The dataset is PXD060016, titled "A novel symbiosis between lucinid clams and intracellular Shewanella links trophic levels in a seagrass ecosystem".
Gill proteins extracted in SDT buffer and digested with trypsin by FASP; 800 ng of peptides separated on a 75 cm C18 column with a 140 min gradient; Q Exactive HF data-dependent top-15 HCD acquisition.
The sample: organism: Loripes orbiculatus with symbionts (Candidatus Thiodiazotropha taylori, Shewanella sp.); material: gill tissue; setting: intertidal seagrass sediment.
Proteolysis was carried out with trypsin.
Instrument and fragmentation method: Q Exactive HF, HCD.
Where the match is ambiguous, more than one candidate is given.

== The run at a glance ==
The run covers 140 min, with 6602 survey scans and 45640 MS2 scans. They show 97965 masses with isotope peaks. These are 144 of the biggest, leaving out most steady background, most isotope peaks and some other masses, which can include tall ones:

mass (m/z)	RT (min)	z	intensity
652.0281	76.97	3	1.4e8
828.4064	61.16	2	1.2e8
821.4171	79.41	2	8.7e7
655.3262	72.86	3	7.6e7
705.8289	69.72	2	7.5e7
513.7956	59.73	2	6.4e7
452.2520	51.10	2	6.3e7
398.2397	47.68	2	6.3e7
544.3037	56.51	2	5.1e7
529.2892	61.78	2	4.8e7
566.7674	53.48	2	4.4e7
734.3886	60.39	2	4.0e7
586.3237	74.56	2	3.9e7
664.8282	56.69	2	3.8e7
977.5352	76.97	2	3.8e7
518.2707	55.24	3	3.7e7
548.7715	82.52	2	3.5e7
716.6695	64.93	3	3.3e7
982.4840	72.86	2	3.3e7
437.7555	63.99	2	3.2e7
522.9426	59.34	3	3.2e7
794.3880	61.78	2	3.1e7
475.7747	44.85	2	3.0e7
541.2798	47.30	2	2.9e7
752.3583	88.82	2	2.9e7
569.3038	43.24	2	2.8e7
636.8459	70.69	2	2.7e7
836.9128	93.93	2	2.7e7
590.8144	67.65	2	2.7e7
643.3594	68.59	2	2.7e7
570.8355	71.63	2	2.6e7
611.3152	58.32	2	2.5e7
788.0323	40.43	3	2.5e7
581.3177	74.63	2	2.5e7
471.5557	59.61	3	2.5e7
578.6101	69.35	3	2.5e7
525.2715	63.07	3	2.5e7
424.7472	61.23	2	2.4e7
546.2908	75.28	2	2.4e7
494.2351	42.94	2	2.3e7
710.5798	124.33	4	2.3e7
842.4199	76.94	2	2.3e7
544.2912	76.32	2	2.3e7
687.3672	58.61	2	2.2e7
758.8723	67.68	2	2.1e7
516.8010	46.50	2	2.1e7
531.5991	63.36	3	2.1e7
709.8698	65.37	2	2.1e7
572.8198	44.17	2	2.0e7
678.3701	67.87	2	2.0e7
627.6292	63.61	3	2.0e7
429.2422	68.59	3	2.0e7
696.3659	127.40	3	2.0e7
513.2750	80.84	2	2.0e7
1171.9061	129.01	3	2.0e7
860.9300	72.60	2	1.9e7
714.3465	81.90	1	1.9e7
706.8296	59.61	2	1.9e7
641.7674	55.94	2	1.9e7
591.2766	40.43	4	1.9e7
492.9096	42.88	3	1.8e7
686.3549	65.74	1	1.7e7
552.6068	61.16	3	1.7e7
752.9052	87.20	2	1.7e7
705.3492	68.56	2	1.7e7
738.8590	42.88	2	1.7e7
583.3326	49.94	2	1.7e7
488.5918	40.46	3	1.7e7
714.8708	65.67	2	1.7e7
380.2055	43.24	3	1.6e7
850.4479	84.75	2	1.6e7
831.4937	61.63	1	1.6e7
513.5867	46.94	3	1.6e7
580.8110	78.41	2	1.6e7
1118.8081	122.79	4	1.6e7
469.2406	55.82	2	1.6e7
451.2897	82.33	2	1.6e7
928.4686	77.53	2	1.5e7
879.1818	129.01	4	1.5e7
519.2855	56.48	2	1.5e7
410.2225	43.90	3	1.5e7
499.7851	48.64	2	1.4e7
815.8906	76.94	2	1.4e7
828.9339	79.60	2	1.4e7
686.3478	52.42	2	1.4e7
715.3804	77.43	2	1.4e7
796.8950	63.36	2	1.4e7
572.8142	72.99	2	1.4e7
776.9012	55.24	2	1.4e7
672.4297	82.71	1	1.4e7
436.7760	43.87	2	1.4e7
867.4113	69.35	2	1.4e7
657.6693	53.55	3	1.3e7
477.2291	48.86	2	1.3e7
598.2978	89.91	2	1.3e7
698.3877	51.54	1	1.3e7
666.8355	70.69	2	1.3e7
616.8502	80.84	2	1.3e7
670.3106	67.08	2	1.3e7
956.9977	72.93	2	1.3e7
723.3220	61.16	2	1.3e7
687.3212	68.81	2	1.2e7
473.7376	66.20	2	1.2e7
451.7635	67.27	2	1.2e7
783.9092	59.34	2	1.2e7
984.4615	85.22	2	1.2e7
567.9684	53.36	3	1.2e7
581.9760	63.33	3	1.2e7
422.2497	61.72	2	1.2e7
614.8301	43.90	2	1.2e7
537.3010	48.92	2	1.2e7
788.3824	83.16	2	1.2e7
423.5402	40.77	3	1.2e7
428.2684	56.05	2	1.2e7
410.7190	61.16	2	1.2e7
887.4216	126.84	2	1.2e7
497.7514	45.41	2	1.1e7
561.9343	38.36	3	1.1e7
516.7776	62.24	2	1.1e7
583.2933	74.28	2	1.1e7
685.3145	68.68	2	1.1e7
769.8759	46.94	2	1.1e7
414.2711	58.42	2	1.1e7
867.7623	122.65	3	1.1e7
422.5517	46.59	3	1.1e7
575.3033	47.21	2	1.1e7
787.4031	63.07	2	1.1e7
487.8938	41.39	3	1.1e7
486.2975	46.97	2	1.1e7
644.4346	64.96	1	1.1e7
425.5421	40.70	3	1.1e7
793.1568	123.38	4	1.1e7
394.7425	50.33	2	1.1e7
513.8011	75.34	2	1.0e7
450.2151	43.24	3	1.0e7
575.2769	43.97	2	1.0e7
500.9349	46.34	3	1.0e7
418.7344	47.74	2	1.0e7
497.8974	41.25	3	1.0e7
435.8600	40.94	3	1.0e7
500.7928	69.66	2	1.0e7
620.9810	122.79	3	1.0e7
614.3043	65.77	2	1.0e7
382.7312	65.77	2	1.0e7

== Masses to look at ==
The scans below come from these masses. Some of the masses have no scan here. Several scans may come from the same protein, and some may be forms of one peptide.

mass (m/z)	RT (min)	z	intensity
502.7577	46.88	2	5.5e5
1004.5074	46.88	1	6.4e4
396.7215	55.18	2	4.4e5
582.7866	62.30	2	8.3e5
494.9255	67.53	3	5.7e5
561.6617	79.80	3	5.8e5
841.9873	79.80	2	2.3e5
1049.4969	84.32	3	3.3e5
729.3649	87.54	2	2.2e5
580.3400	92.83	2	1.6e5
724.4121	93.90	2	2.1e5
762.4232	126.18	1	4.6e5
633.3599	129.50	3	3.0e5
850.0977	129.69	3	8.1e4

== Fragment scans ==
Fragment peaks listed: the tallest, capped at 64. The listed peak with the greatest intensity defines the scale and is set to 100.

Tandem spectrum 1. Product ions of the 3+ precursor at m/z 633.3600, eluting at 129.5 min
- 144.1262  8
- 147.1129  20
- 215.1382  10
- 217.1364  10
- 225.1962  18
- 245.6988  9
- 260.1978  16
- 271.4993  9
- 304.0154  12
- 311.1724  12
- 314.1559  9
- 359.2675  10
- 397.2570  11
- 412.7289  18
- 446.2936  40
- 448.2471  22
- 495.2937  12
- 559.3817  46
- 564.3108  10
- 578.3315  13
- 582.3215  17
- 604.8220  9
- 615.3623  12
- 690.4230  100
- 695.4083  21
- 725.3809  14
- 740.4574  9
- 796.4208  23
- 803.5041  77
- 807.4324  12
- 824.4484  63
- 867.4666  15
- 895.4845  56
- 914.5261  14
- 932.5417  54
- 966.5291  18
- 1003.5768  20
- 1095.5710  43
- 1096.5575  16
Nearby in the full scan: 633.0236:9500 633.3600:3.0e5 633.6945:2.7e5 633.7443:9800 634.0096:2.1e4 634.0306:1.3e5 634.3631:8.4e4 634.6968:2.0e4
Possible identities: {"VPVNATLEAAEIMLSVIK": "very likely, 95%"}
Peak identities: 147.1129 is y1, 260.1978 is y2, 359.2675 is y3, 446.2936 is y4, 559.3817 is y5, 690.4230 is y6, 803.5041 is y7, 932.5417 is y8, 1003.5768 is y9, 582.3215 is b6, 695.4083 is b7, 824.4484 is b8, 895.4845 is b9, 966.5291 is b10, 1095.5710 is b11, 215.1382 is y4-NH3++, 914.5261 is y8-H2O, 564.3108 is b6-H2O, 807.4324 is b8-NH3, 311.1724 is internal-PVN

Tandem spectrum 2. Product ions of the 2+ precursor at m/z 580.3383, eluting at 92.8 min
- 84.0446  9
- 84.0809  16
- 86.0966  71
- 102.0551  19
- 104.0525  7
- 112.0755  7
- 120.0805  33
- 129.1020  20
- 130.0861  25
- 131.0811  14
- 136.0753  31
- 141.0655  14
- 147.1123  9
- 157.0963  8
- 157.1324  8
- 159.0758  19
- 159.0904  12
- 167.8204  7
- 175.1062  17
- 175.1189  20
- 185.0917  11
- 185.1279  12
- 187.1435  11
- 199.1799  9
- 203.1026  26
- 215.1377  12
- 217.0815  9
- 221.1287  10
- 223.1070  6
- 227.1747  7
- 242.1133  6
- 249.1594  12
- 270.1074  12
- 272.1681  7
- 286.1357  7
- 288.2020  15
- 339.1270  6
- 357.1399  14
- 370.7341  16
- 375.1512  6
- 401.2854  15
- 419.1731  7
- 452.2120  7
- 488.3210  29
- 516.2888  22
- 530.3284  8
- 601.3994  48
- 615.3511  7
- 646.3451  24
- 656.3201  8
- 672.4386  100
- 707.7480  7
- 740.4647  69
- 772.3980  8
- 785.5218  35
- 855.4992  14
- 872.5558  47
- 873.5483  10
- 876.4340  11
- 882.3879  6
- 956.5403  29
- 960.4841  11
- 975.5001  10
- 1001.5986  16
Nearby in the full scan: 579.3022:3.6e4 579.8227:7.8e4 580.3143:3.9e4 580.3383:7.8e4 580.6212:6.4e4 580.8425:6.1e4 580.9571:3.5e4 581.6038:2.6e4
Possible identities: {"GTESLALSILR": "near certain, 99%"}
Peak identities: 175.1189 is y1, 288.2020 is y2, 401.2854 is y3, 488.3210 is y4, 601.3994 is y5, 672.4386 is y6, 785.5218 is y7, 872.5558 is y8, 1001.5986 is y9, 159.0758 is b2, 375.1512 is b4, 141.0655 is b2-H2O, 270.1074 is b3-H2O, 357.1399 is b4-H2O, 131.0811 is a2, 157.1324 is internal-LA-CO, 185.1279 is internal-LA, 199.1799 is internal-IL-CO, 217.0815 is internal-ES, 227.1747 is internal-IL, 84.0446 is immonium E-H2O, 86.0966 is immonium L/I, 102.0551 is immonium E

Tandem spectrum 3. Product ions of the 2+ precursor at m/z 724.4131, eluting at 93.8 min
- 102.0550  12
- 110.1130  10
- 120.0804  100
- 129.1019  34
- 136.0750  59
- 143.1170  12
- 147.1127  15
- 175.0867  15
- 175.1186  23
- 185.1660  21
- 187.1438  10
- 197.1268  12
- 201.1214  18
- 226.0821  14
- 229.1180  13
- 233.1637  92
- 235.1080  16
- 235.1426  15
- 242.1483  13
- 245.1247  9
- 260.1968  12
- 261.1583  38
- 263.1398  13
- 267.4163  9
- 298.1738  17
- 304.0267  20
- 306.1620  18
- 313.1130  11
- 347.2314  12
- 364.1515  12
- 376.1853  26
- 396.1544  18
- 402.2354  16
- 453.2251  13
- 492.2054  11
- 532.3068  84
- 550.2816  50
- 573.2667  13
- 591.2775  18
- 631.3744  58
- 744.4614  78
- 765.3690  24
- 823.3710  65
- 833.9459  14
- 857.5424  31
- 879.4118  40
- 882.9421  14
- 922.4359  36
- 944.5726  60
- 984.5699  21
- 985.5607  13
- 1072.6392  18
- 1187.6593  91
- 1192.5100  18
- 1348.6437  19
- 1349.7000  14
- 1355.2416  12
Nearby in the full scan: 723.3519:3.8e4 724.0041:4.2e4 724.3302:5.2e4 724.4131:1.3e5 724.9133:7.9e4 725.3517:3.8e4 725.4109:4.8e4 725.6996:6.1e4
Possible identities: {"FLDQSILVGQSLK": "near certain, 99%"}
Peak identities: 147.1127 is y1, 260.1968 is y2, 347.2314 is y3, 532.3068 is y5, 631.3744 is y6, 744.4614 is y7, 857.5424 is y8, 944.5726 is y9, 1072.6392 is y10, 1187.6593 is y11, 261.1583 is b2, 376.1853 is b3, 591.2775 is b5, 129.1019 is y1-H2O, 573.2667 is b5-H2O, 233.1637 is a2, 201.1214 is internal-SI, 229.1180 is internal-LD, 120.0804 is immonium F

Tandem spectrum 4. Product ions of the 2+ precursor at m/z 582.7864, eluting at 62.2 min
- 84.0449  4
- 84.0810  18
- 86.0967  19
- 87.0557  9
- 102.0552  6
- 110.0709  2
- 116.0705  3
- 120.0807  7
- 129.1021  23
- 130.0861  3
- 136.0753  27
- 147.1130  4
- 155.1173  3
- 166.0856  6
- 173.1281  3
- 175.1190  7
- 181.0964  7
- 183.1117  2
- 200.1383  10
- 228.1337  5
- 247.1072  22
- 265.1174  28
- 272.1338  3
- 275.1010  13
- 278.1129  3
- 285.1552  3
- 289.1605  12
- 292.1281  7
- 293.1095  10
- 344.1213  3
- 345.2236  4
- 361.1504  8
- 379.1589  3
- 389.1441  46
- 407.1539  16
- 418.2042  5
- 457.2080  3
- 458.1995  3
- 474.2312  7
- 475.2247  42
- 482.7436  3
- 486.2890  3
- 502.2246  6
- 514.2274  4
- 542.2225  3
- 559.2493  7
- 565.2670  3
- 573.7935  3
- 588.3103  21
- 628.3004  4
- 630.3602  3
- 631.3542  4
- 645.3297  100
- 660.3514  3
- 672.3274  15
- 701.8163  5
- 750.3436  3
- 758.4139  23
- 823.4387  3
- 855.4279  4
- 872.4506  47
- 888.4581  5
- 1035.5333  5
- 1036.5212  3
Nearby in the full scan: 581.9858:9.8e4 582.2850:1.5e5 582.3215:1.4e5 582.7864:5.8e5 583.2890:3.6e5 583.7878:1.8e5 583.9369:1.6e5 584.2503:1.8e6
Possible identities: {"EYNLGLGENR": "near certain, 99%"}
Peak identities: 175.1190 is y1, 289.1605 is y2, 418.2042 is y3, 475.2247 is y4, 588.3103 is y5, 645.3297 is y6, 758.4139 is y7, 872.4506 is y8, 1035.5333 is y9, 293.1095 is b2, 407.1539 is b3, 272.1338 is y2-NH3, 457.2080 is y4-H2O, 458.1995 is y4-NH3, 628.3004 is y6-NH3, 855.4279 is y8-NH3, 275.1010 is b2-H2O, 389.1441 is b3-H2O, 502.2246 is b4-H2O, 559.2493 is b5-H2O, 672.3274 is b6-H2O, 102.0552 is a1, 265.1174 is a2, 379.1589 is a3, 200.1383 is internal-NL-CO, 228.1337 is internal-NL, 278.1129 is internal-YN, 285.1552 is internal-NLG, 84.0449 is immonium E-H2O, 86.0967 is immonium L/I, 87.0557 is immonium N, 136.0753 is immonium Y

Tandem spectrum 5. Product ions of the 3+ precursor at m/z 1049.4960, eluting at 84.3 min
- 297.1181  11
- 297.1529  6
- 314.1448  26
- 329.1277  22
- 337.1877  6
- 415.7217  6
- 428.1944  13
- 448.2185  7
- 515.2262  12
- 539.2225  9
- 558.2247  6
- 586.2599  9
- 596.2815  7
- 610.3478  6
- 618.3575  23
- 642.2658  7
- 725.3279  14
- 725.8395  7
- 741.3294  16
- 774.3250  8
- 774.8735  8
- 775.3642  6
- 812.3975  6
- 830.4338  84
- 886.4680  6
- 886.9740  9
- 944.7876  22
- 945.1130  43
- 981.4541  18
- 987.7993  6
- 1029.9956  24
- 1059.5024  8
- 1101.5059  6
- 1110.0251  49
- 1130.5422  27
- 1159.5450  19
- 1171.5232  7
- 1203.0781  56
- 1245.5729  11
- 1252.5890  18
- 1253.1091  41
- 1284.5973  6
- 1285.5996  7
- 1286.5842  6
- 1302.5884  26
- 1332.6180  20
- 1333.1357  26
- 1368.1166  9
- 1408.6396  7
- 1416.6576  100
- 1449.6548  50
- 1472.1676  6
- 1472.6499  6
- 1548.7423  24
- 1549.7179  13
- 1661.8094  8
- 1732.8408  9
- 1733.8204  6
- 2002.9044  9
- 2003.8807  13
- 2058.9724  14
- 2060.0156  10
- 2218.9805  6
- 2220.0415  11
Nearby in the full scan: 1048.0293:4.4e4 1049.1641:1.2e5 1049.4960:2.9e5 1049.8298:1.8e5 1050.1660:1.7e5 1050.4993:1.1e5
Possible identities: {"GEQPAC(+57.02)VSVC(+57.02)PTQALVFGDANDPDSEVRK": "very likely, 90%"}
Peak identities: 618.3575 is y5, 830.4338 is y7, 415.7217 is y7++, 1059.5024 is y9, 1130.5422 is y10, 1245.5729 is y11, 1302.5884 is y12, 1449.6548 is y13, 725.3279 is y13++, 1548.7423 is y14, 774.8735 is y14++, 1661.8094 is y15, 1732.8408 is y16, 2058.9724 is y19, 1029.9956 is y19++, 1110.0251 is y20++, 1159.5450 is y21++, 1203.0781 is y22++, 1252.5890 is y23++, 1332.6180 is y24++, 1368.1166 is y25++, 1416.6576 is y26++, 1284.5973 is y12-H2O, 1101.5059 is y20-NH3++, 1472.1676 is y27-NH3++, 297.1181 is b3-H2O, 297.1529 is internal-QPA, 329.1277 is internal-PAC(+57.02), 428.1944 is internal-PAC(+57.02)V, 515.2262 is internal-PAC(+57.02)VS, 1285.5996 is y12-H2O isotope

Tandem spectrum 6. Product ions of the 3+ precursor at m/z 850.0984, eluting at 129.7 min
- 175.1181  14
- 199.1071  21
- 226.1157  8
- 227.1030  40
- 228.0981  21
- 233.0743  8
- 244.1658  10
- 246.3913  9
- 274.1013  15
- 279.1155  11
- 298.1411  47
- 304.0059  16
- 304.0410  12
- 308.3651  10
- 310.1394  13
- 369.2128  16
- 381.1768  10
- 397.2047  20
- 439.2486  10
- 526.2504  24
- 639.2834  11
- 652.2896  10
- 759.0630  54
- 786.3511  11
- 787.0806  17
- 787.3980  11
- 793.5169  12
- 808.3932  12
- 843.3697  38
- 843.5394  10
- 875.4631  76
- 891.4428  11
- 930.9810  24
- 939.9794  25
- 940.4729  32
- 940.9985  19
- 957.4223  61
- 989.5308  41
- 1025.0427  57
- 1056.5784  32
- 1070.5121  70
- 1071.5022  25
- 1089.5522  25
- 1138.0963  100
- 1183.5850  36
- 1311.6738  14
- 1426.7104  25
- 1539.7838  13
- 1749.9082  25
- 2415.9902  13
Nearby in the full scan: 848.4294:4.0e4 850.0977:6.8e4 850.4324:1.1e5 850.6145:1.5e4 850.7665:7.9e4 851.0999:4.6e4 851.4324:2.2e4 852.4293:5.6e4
Possible identities: {"DGTPEAVEPLLDKIINGFGEMFR": "near certain, 99%"}
Peak identities: 175.1181 is y1, 639.2834 is y5, 786.3511 is y6, 843.3697 is y7, 957.4223 is y8, 1070.5121 is y9, 1183.5850 is y10, 1311.6738 is y11, 1426.7104 is y12, 1539.7838 is y13, 1749.9082 is y15, 875.4631 is y15++, 939.9794 is y16++, 989.5308 is y17++, 1025.0427 is y18++, 1089.5522 is y19++, 1138.0963 is y20++, 759.0630 is y20+++, 274.1013 is b3, 930.9810 is y16-H2O++, 652.2896 is b7-H2O, 199.1071 is internal-TP, 227.1030 is internal-PE, 279.1155 is internal-MF, 397.2047 is internal-PEAV, 439.2486 is internal-VEPL, 526.2504 is internal-PEAVE, 940.4729 is y16++ isotope

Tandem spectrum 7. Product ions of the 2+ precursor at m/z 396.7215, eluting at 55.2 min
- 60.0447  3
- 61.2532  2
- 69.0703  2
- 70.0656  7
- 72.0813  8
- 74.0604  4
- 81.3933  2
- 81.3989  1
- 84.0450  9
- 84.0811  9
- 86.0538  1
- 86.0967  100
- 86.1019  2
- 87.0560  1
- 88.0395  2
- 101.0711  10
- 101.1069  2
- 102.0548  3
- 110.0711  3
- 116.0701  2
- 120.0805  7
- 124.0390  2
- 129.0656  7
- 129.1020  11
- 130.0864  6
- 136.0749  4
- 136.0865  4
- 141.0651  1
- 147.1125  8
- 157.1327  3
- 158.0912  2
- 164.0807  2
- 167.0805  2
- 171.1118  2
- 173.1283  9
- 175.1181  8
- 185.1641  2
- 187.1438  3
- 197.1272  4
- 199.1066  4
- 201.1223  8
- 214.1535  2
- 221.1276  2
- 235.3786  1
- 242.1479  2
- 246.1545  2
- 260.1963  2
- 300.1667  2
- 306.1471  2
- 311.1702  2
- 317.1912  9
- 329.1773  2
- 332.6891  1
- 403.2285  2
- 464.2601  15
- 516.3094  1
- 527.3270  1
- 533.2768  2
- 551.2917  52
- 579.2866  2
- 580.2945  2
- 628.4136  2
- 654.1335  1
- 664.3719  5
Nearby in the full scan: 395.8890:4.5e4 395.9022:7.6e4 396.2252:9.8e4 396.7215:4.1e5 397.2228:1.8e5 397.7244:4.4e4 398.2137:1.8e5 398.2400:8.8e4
Possible identities: {"GAISFAAR": "very likely, 90%"}
Peak identities: 175.1181 is y1, 246.1545 is y2, 317.1912 is y3, 464.2601 is y4, 551.2917 is y5, 664.3719 is y6, 332.6891 is y6++, 129.0656 is b2, 242.1479 is b3, 329.1773 is b4, 158.0912 is y1-NH3, 300.1667 is y3-NH3, 533.2768 is y5-H2O, 311.1702 is b4-H2O, 101.0711 is a2, 214.1535 is a3, 173.1283 is internal-IS-CO, 201.1223 is internal-IS, 60.0447 is immonium S, 86.0967 is immonium L/I, 120.0805 is immonium F

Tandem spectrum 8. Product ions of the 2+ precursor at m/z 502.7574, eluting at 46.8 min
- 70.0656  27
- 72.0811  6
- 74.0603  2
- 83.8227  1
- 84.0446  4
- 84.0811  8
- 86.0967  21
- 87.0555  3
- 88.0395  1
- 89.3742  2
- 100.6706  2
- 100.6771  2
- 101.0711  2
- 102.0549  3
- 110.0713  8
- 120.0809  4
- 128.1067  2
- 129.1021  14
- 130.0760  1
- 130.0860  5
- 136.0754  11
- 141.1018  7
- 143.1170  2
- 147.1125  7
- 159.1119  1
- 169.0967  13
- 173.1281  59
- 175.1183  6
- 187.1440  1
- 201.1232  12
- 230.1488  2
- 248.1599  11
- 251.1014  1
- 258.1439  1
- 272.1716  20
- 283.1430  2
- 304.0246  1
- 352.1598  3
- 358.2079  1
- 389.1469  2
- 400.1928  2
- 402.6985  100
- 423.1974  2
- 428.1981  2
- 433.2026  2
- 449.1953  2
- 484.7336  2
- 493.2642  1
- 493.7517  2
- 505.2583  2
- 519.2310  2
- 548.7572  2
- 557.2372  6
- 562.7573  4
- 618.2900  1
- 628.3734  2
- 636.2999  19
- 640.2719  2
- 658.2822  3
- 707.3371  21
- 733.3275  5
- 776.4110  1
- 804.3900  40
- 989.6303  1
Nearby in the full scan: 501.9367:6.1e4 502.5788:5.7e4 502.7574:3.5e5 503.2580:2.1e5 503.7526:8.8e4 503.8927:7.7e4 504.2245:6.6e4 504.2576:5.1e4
Possible identities: {"SIPAMQETK": "near certain, 99%"}
Peak identities: 147.1125 is y1, 248.1599 is y2, 505.2583 is y4, 636.2999 is y5, 707.3371 is y6, 804.3900 is y7, 402.6985 is y7++, 201.1232 is b2, 129.1021 is y1-H2O, 130.0860 is y1-NH3, 230.1488 is y2-H2O, 618.2900 is y5-H2O, 173.1281 is a2, 493.7517 is parent-H2O++, 141.1018 is internal-PA-CO, 169.0967 is internal-PA, 389.1469 is internal-MQE, 428.1981 is internal-PAMQ, 557.2372 is internal-PAMQE, 658.2822 is internal-PAMQET, 70.0656 is immonium P, 74.0603 is immonium T, 84.0446 is immonium E-H2O, 84.0811 is immonium K-NH3, 86.0967 is immonium L/I, 101.0711 is immonium Q, 102.0549 is immonium E

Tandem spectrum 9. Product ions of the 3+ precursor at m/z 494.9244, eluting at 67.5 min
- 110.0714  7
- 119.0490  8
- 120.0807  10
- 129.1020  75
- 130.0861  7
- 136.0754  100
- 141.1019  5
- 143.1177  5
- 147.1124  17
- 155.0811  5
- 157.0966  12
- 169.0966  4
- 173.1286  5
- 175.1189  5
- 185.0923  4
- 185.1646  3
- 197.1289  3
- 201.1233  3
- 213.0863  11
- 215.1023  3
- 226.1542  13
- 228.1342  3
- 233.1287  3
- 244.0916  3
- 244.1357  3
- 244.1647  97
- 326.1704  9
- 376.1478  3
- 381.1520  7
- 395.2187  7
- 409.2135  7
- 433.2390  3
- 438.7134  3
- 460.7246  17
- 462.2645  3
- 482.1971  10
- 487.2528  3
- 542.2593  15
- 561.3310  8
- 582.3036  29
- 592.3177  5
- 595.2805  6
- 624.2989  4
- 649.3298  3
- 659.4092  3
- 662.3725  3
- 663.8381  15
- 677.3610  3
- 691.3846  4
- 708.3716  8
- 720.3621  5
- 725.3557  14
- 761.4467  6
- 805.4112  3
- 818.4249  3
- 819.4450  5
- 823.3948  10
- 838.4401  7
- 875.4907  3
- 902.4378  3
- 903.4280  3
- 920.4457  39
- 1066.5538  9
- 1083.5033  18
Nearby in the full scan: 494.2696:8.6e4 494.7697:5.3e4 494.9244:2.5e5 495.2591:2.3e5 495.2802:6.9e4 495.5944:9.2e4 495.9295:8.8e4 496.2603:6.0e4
Possible identities: {"GVYPDLLTHQDPK": "near certain, 99%"}
Peak identities: 147.1124 is y1, 244.1647 is y2, 487.2528 is y4, 725.3557 is y6, 838.4401 is y7, 1066.5538 is y9, 582.3036 is y10++, 663.8381 is y11++, 157.0966 is b2, 130.0861 is y1-NH3, 226.1542 is y2-H2O, 129.1020 is a2, 185.0923 is internal-PD-CO, 213.0863 is internal-PD, 244.0916 is internal-QD, 326.1704 is internal-PDL, 376.1478 is internal-YPD, 381.1520 is internal-HQD, 482.1971 is internal-THQD, 677.3610 is internal-PDLLTH, 110.0714 is immonium H, 136.0754 is immonium Y

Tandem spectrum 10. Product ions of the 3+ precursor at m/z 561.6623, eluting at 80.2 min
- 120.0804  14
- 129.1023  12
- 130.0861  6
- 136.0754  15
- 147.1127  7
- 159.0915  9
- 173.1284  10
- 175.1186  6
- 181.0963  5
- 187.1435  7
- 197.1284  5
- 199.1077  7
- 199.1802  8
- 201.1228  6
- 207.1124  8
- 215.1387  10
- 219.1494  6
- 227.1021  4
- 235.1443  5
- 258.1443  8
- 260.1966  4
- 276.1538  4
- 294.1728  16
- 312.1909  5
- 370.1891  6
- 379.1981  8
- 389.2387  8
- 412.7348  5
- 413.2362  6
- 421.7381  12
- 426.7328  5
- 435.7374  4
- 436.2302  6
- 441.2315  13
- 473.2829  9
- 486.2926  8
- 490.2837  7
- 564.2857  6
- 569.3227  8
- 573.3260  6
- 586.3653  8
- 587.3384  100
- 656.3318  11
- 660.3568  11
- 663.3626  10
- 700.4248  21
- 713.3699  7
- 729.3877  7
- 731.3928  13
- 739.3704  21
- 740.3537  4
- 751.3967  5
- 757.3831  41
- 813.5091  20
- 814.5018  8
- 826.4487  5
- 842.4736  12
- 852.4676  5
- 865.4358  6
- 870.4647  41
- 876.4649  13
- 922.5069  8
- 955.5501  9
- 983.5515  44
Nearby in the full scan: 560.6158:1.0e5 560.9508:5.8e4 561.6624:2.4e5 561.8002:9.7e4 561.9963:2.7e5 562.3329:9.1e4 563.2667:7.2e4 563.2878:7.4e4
Possible identities: {"IQREETILIPTLEK": "near certain, 99%"}
Peak identities: 147.1127 is y1, 276.1538 is y2, 389.2387 is y3, 490.2837 is y4, 587.3384 is y5, 294.1728 is y5++, 700.4248 is y6, 813.5091 is y7, 656.3318 is b5, 757.3831 is b6, 379.1981 is b6++, 870.4647 is b7, 435.7374 is b7++, 983.5515 is b8, 129.1023 is y1-H2O, 130.0861 is y1-NH3, 258.1443 is y2-H2O, 569.3227 is y5-H2O, 739.3704 is b6-H2O, 740.3537 is b6-NH3, 370.1891 is b6-H2O++, 426.7328 is b7-H2O++, 729.3877 is a6, 842.4736 is a7, 955.5501 is a8, 181.0963 is internal-PT-H2O, 187.1435 is internal-TI-CO, 197.1284 is internal-TI-H2O, 199.1077 is internal-PT, 215.1387 is internal-TI, 312.1909 is internal-IPT, 441.2315 is internal-PTLE

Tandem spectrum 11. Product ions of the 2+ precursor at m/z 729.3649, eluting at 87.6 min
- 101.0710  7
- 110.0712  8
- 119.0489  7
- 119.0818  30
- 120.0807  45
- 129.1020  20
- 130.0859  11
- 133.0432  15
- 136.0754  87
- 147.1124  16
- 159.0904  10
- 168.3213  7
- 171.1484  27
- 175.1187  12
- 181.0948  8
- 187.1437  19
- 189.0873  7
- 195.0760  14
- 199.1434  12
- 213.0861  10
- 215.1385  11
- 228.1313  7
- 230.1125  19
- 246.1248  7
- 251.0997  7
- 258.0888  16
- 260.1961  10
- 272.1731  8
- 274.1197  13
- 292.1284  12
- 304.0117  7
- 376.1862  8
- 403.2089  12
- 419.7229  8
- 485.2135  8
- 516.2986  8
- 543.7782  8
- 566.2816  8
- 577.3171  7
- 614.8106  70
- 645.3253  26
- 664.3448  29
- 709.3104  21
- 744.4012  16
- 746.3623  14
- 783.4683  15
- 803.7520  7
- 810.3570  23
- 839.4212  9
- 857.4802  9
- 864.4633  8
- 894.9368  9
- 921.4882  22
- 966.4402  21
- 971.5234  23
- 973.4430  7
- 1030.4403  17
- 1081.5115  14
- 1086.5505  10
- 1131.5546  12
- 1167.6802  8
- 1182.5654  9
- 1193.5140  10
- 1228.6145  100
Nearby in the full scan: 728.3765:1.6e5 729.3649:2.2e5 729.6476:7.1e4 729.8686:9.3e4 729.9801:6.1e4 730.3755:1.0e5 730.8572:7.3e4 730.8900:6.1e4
Possible identities: {"TQPC(+57.02)NLVELMPR": "near certain, 99%"}
Peak identities: 175.1187 is y1, 272.1731 is y2, 403.2089 is y3, 516.2986 is y4, 645.3253 is y5, 744.4012 is y6, 857.4802 is y7, 971.5234 is y8, 1131.5546 is y9, 566.2816 is y9++, 1228.6145 is y10, 614.8106 is y10++, 230.1125 is b2, 213.0861 is b2-NH3, 485.2135 is internal-PC(+57.02)NL, 101.0710 is immonium Q, 133.0432 is immonium C(cam)

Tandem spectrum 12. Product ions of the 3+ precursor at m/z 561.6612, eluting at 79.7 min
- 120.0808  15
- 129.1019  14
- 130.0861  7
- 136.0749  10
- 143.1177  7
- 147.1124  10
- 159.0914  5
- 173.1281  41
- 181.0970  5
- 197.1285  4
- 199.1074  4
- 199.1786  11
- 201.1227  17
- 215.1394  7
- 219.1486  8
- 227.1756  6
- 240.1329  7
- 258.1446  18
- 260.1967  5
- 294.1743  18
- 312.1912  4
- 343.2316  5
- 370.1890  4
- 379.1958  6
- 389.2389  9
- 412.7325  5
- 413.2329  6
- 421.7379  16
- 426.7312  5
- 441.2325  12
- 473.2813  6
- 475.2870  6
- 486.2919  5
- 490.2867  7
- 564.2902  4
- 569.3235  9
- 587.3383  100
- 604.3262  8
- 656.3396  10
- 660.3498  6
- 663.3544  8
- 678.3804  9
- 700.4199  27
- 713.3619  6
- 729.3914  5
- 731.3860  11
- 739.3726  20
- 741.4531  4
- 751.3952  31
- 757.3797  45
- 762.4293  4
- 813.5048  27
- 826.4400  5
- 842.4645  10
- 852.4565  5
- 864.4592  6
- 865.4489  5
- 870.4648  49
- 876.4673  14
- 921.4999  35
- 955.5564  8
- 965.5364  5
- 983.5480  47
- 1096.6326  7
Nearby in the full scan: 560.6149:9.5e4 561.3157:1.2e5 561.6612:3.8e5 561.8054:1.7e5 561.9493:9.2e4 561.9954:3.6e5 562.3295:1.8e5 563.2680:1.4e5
Same precursor as scan 10 and at about the same time. Recurring here: scan 10's b8, y1, y3, y4, y5, y5++, y6 and y7.
Possible identities: {"IQREETILIPTLEK": "near certain, 99%"}
Peak identities: 147.1124 is y1, 389.2389 is y3, 490.2867 is y4, 587.3383 is y5, 294.1743 is y5++, 700.4199 is y6, 813.5048 is y7, 656.3396 is b5, 757.3797 is b6, 379.1958 is b6++, 870.4648 is b7, 983.5480 is b8, 1096.6326 is b9, 129.1019 is y1-H2O, 130.0861 is y1-NH3, 258.1446 is y2-H2O, 569.3235 is y5-H2O, 739.3726 is b6-H2O, 370.1890 is b6-H2O++, 852.4565 is b7-H2O, 426.7312 is b7-H2O++, 965.5364 is b8-H2O, 729.3914 is a6, 955.5564 is a8, 181.0970 is internal-PT-H2O, 197.1285 is internal-TI-H2O, 199.1074 is internal-PT, 199.1786 is internal-IL-CO, 215.1394 is internal-TI, 227.1756 is internal-IL, 312.1912 is internal-IPT, 441.2325 is internal-PTLE

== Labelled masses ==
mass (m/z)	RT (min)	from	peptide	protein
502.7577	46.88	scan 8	SIPAMQETK	Uncharacterized protein (A0A9E4N3H9)
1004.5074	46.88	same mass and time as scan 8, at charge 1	SIPAMQETK	Uncharacterized protein (A0A9E4N3H9)
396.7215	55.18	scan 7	GAISFAAR	-
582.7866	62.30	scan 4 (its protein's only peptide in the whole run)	EYNLGLGENR	pal (rests on one peptide)
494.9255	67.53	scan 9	GVYPDLLTHQDPK	Hemerythrin domain-containing protein (A0A9E4KCJ3)
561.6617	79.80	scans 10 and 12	IQREETILIPTLEK	Hemerythrin domain-containing protein (A0A9E4KCJ3)
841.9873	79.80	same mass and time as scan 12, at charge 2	IQREETILIPTLEK	Hemerythrin domain-containing protein (A0A9E4KCJ3)
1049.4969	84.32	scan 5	GEQPAC(+57.02)VSVC(+57.02)PTQALVFGDANDPDSEVRK	-
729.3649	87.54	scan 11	TQPC(+57.02)NLVELMPR	moaB
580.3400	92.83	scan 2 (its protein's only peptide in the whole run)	GTESLALSILR	rne (rests on one peptide)
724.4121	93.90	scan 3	FLDQSILVGQSLK	Uncharacterized protein (A0A9E4N3H9)
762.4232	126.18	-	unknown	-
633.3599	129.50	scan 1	VPVNATLEAAEIMLSVIK	-
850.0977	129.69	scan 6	DGTPEAVEPLLDKIINGFGEMFR	moaB

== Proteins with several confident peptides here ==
- Scans 3 and 8: 2 peptides of Uncharacterized protein (JAZ07_10730, A0A9E4N3H9, Candidatus Thiodiazotropha). These scans cover residues 46-54 and 116-128 of its 151 residues.
- Scans 6 and 11: 2 peptides of Molybdenum cofactor biosynthesis protein B (moaB, A0A9E4N6J8, Candidatus Thiodiazotropha). These scans cover residues 84-106 and 158-169 of its 173 residues.
- Scans 9, 10 and 12: 2 peptides of Hemerythrin domain-containing protein (JAZ07_08695, A0A9E4KCJ3, Candidatus Thiodiazotropha). These scans cover residues 48-60 and 113-126 of its 134 residues.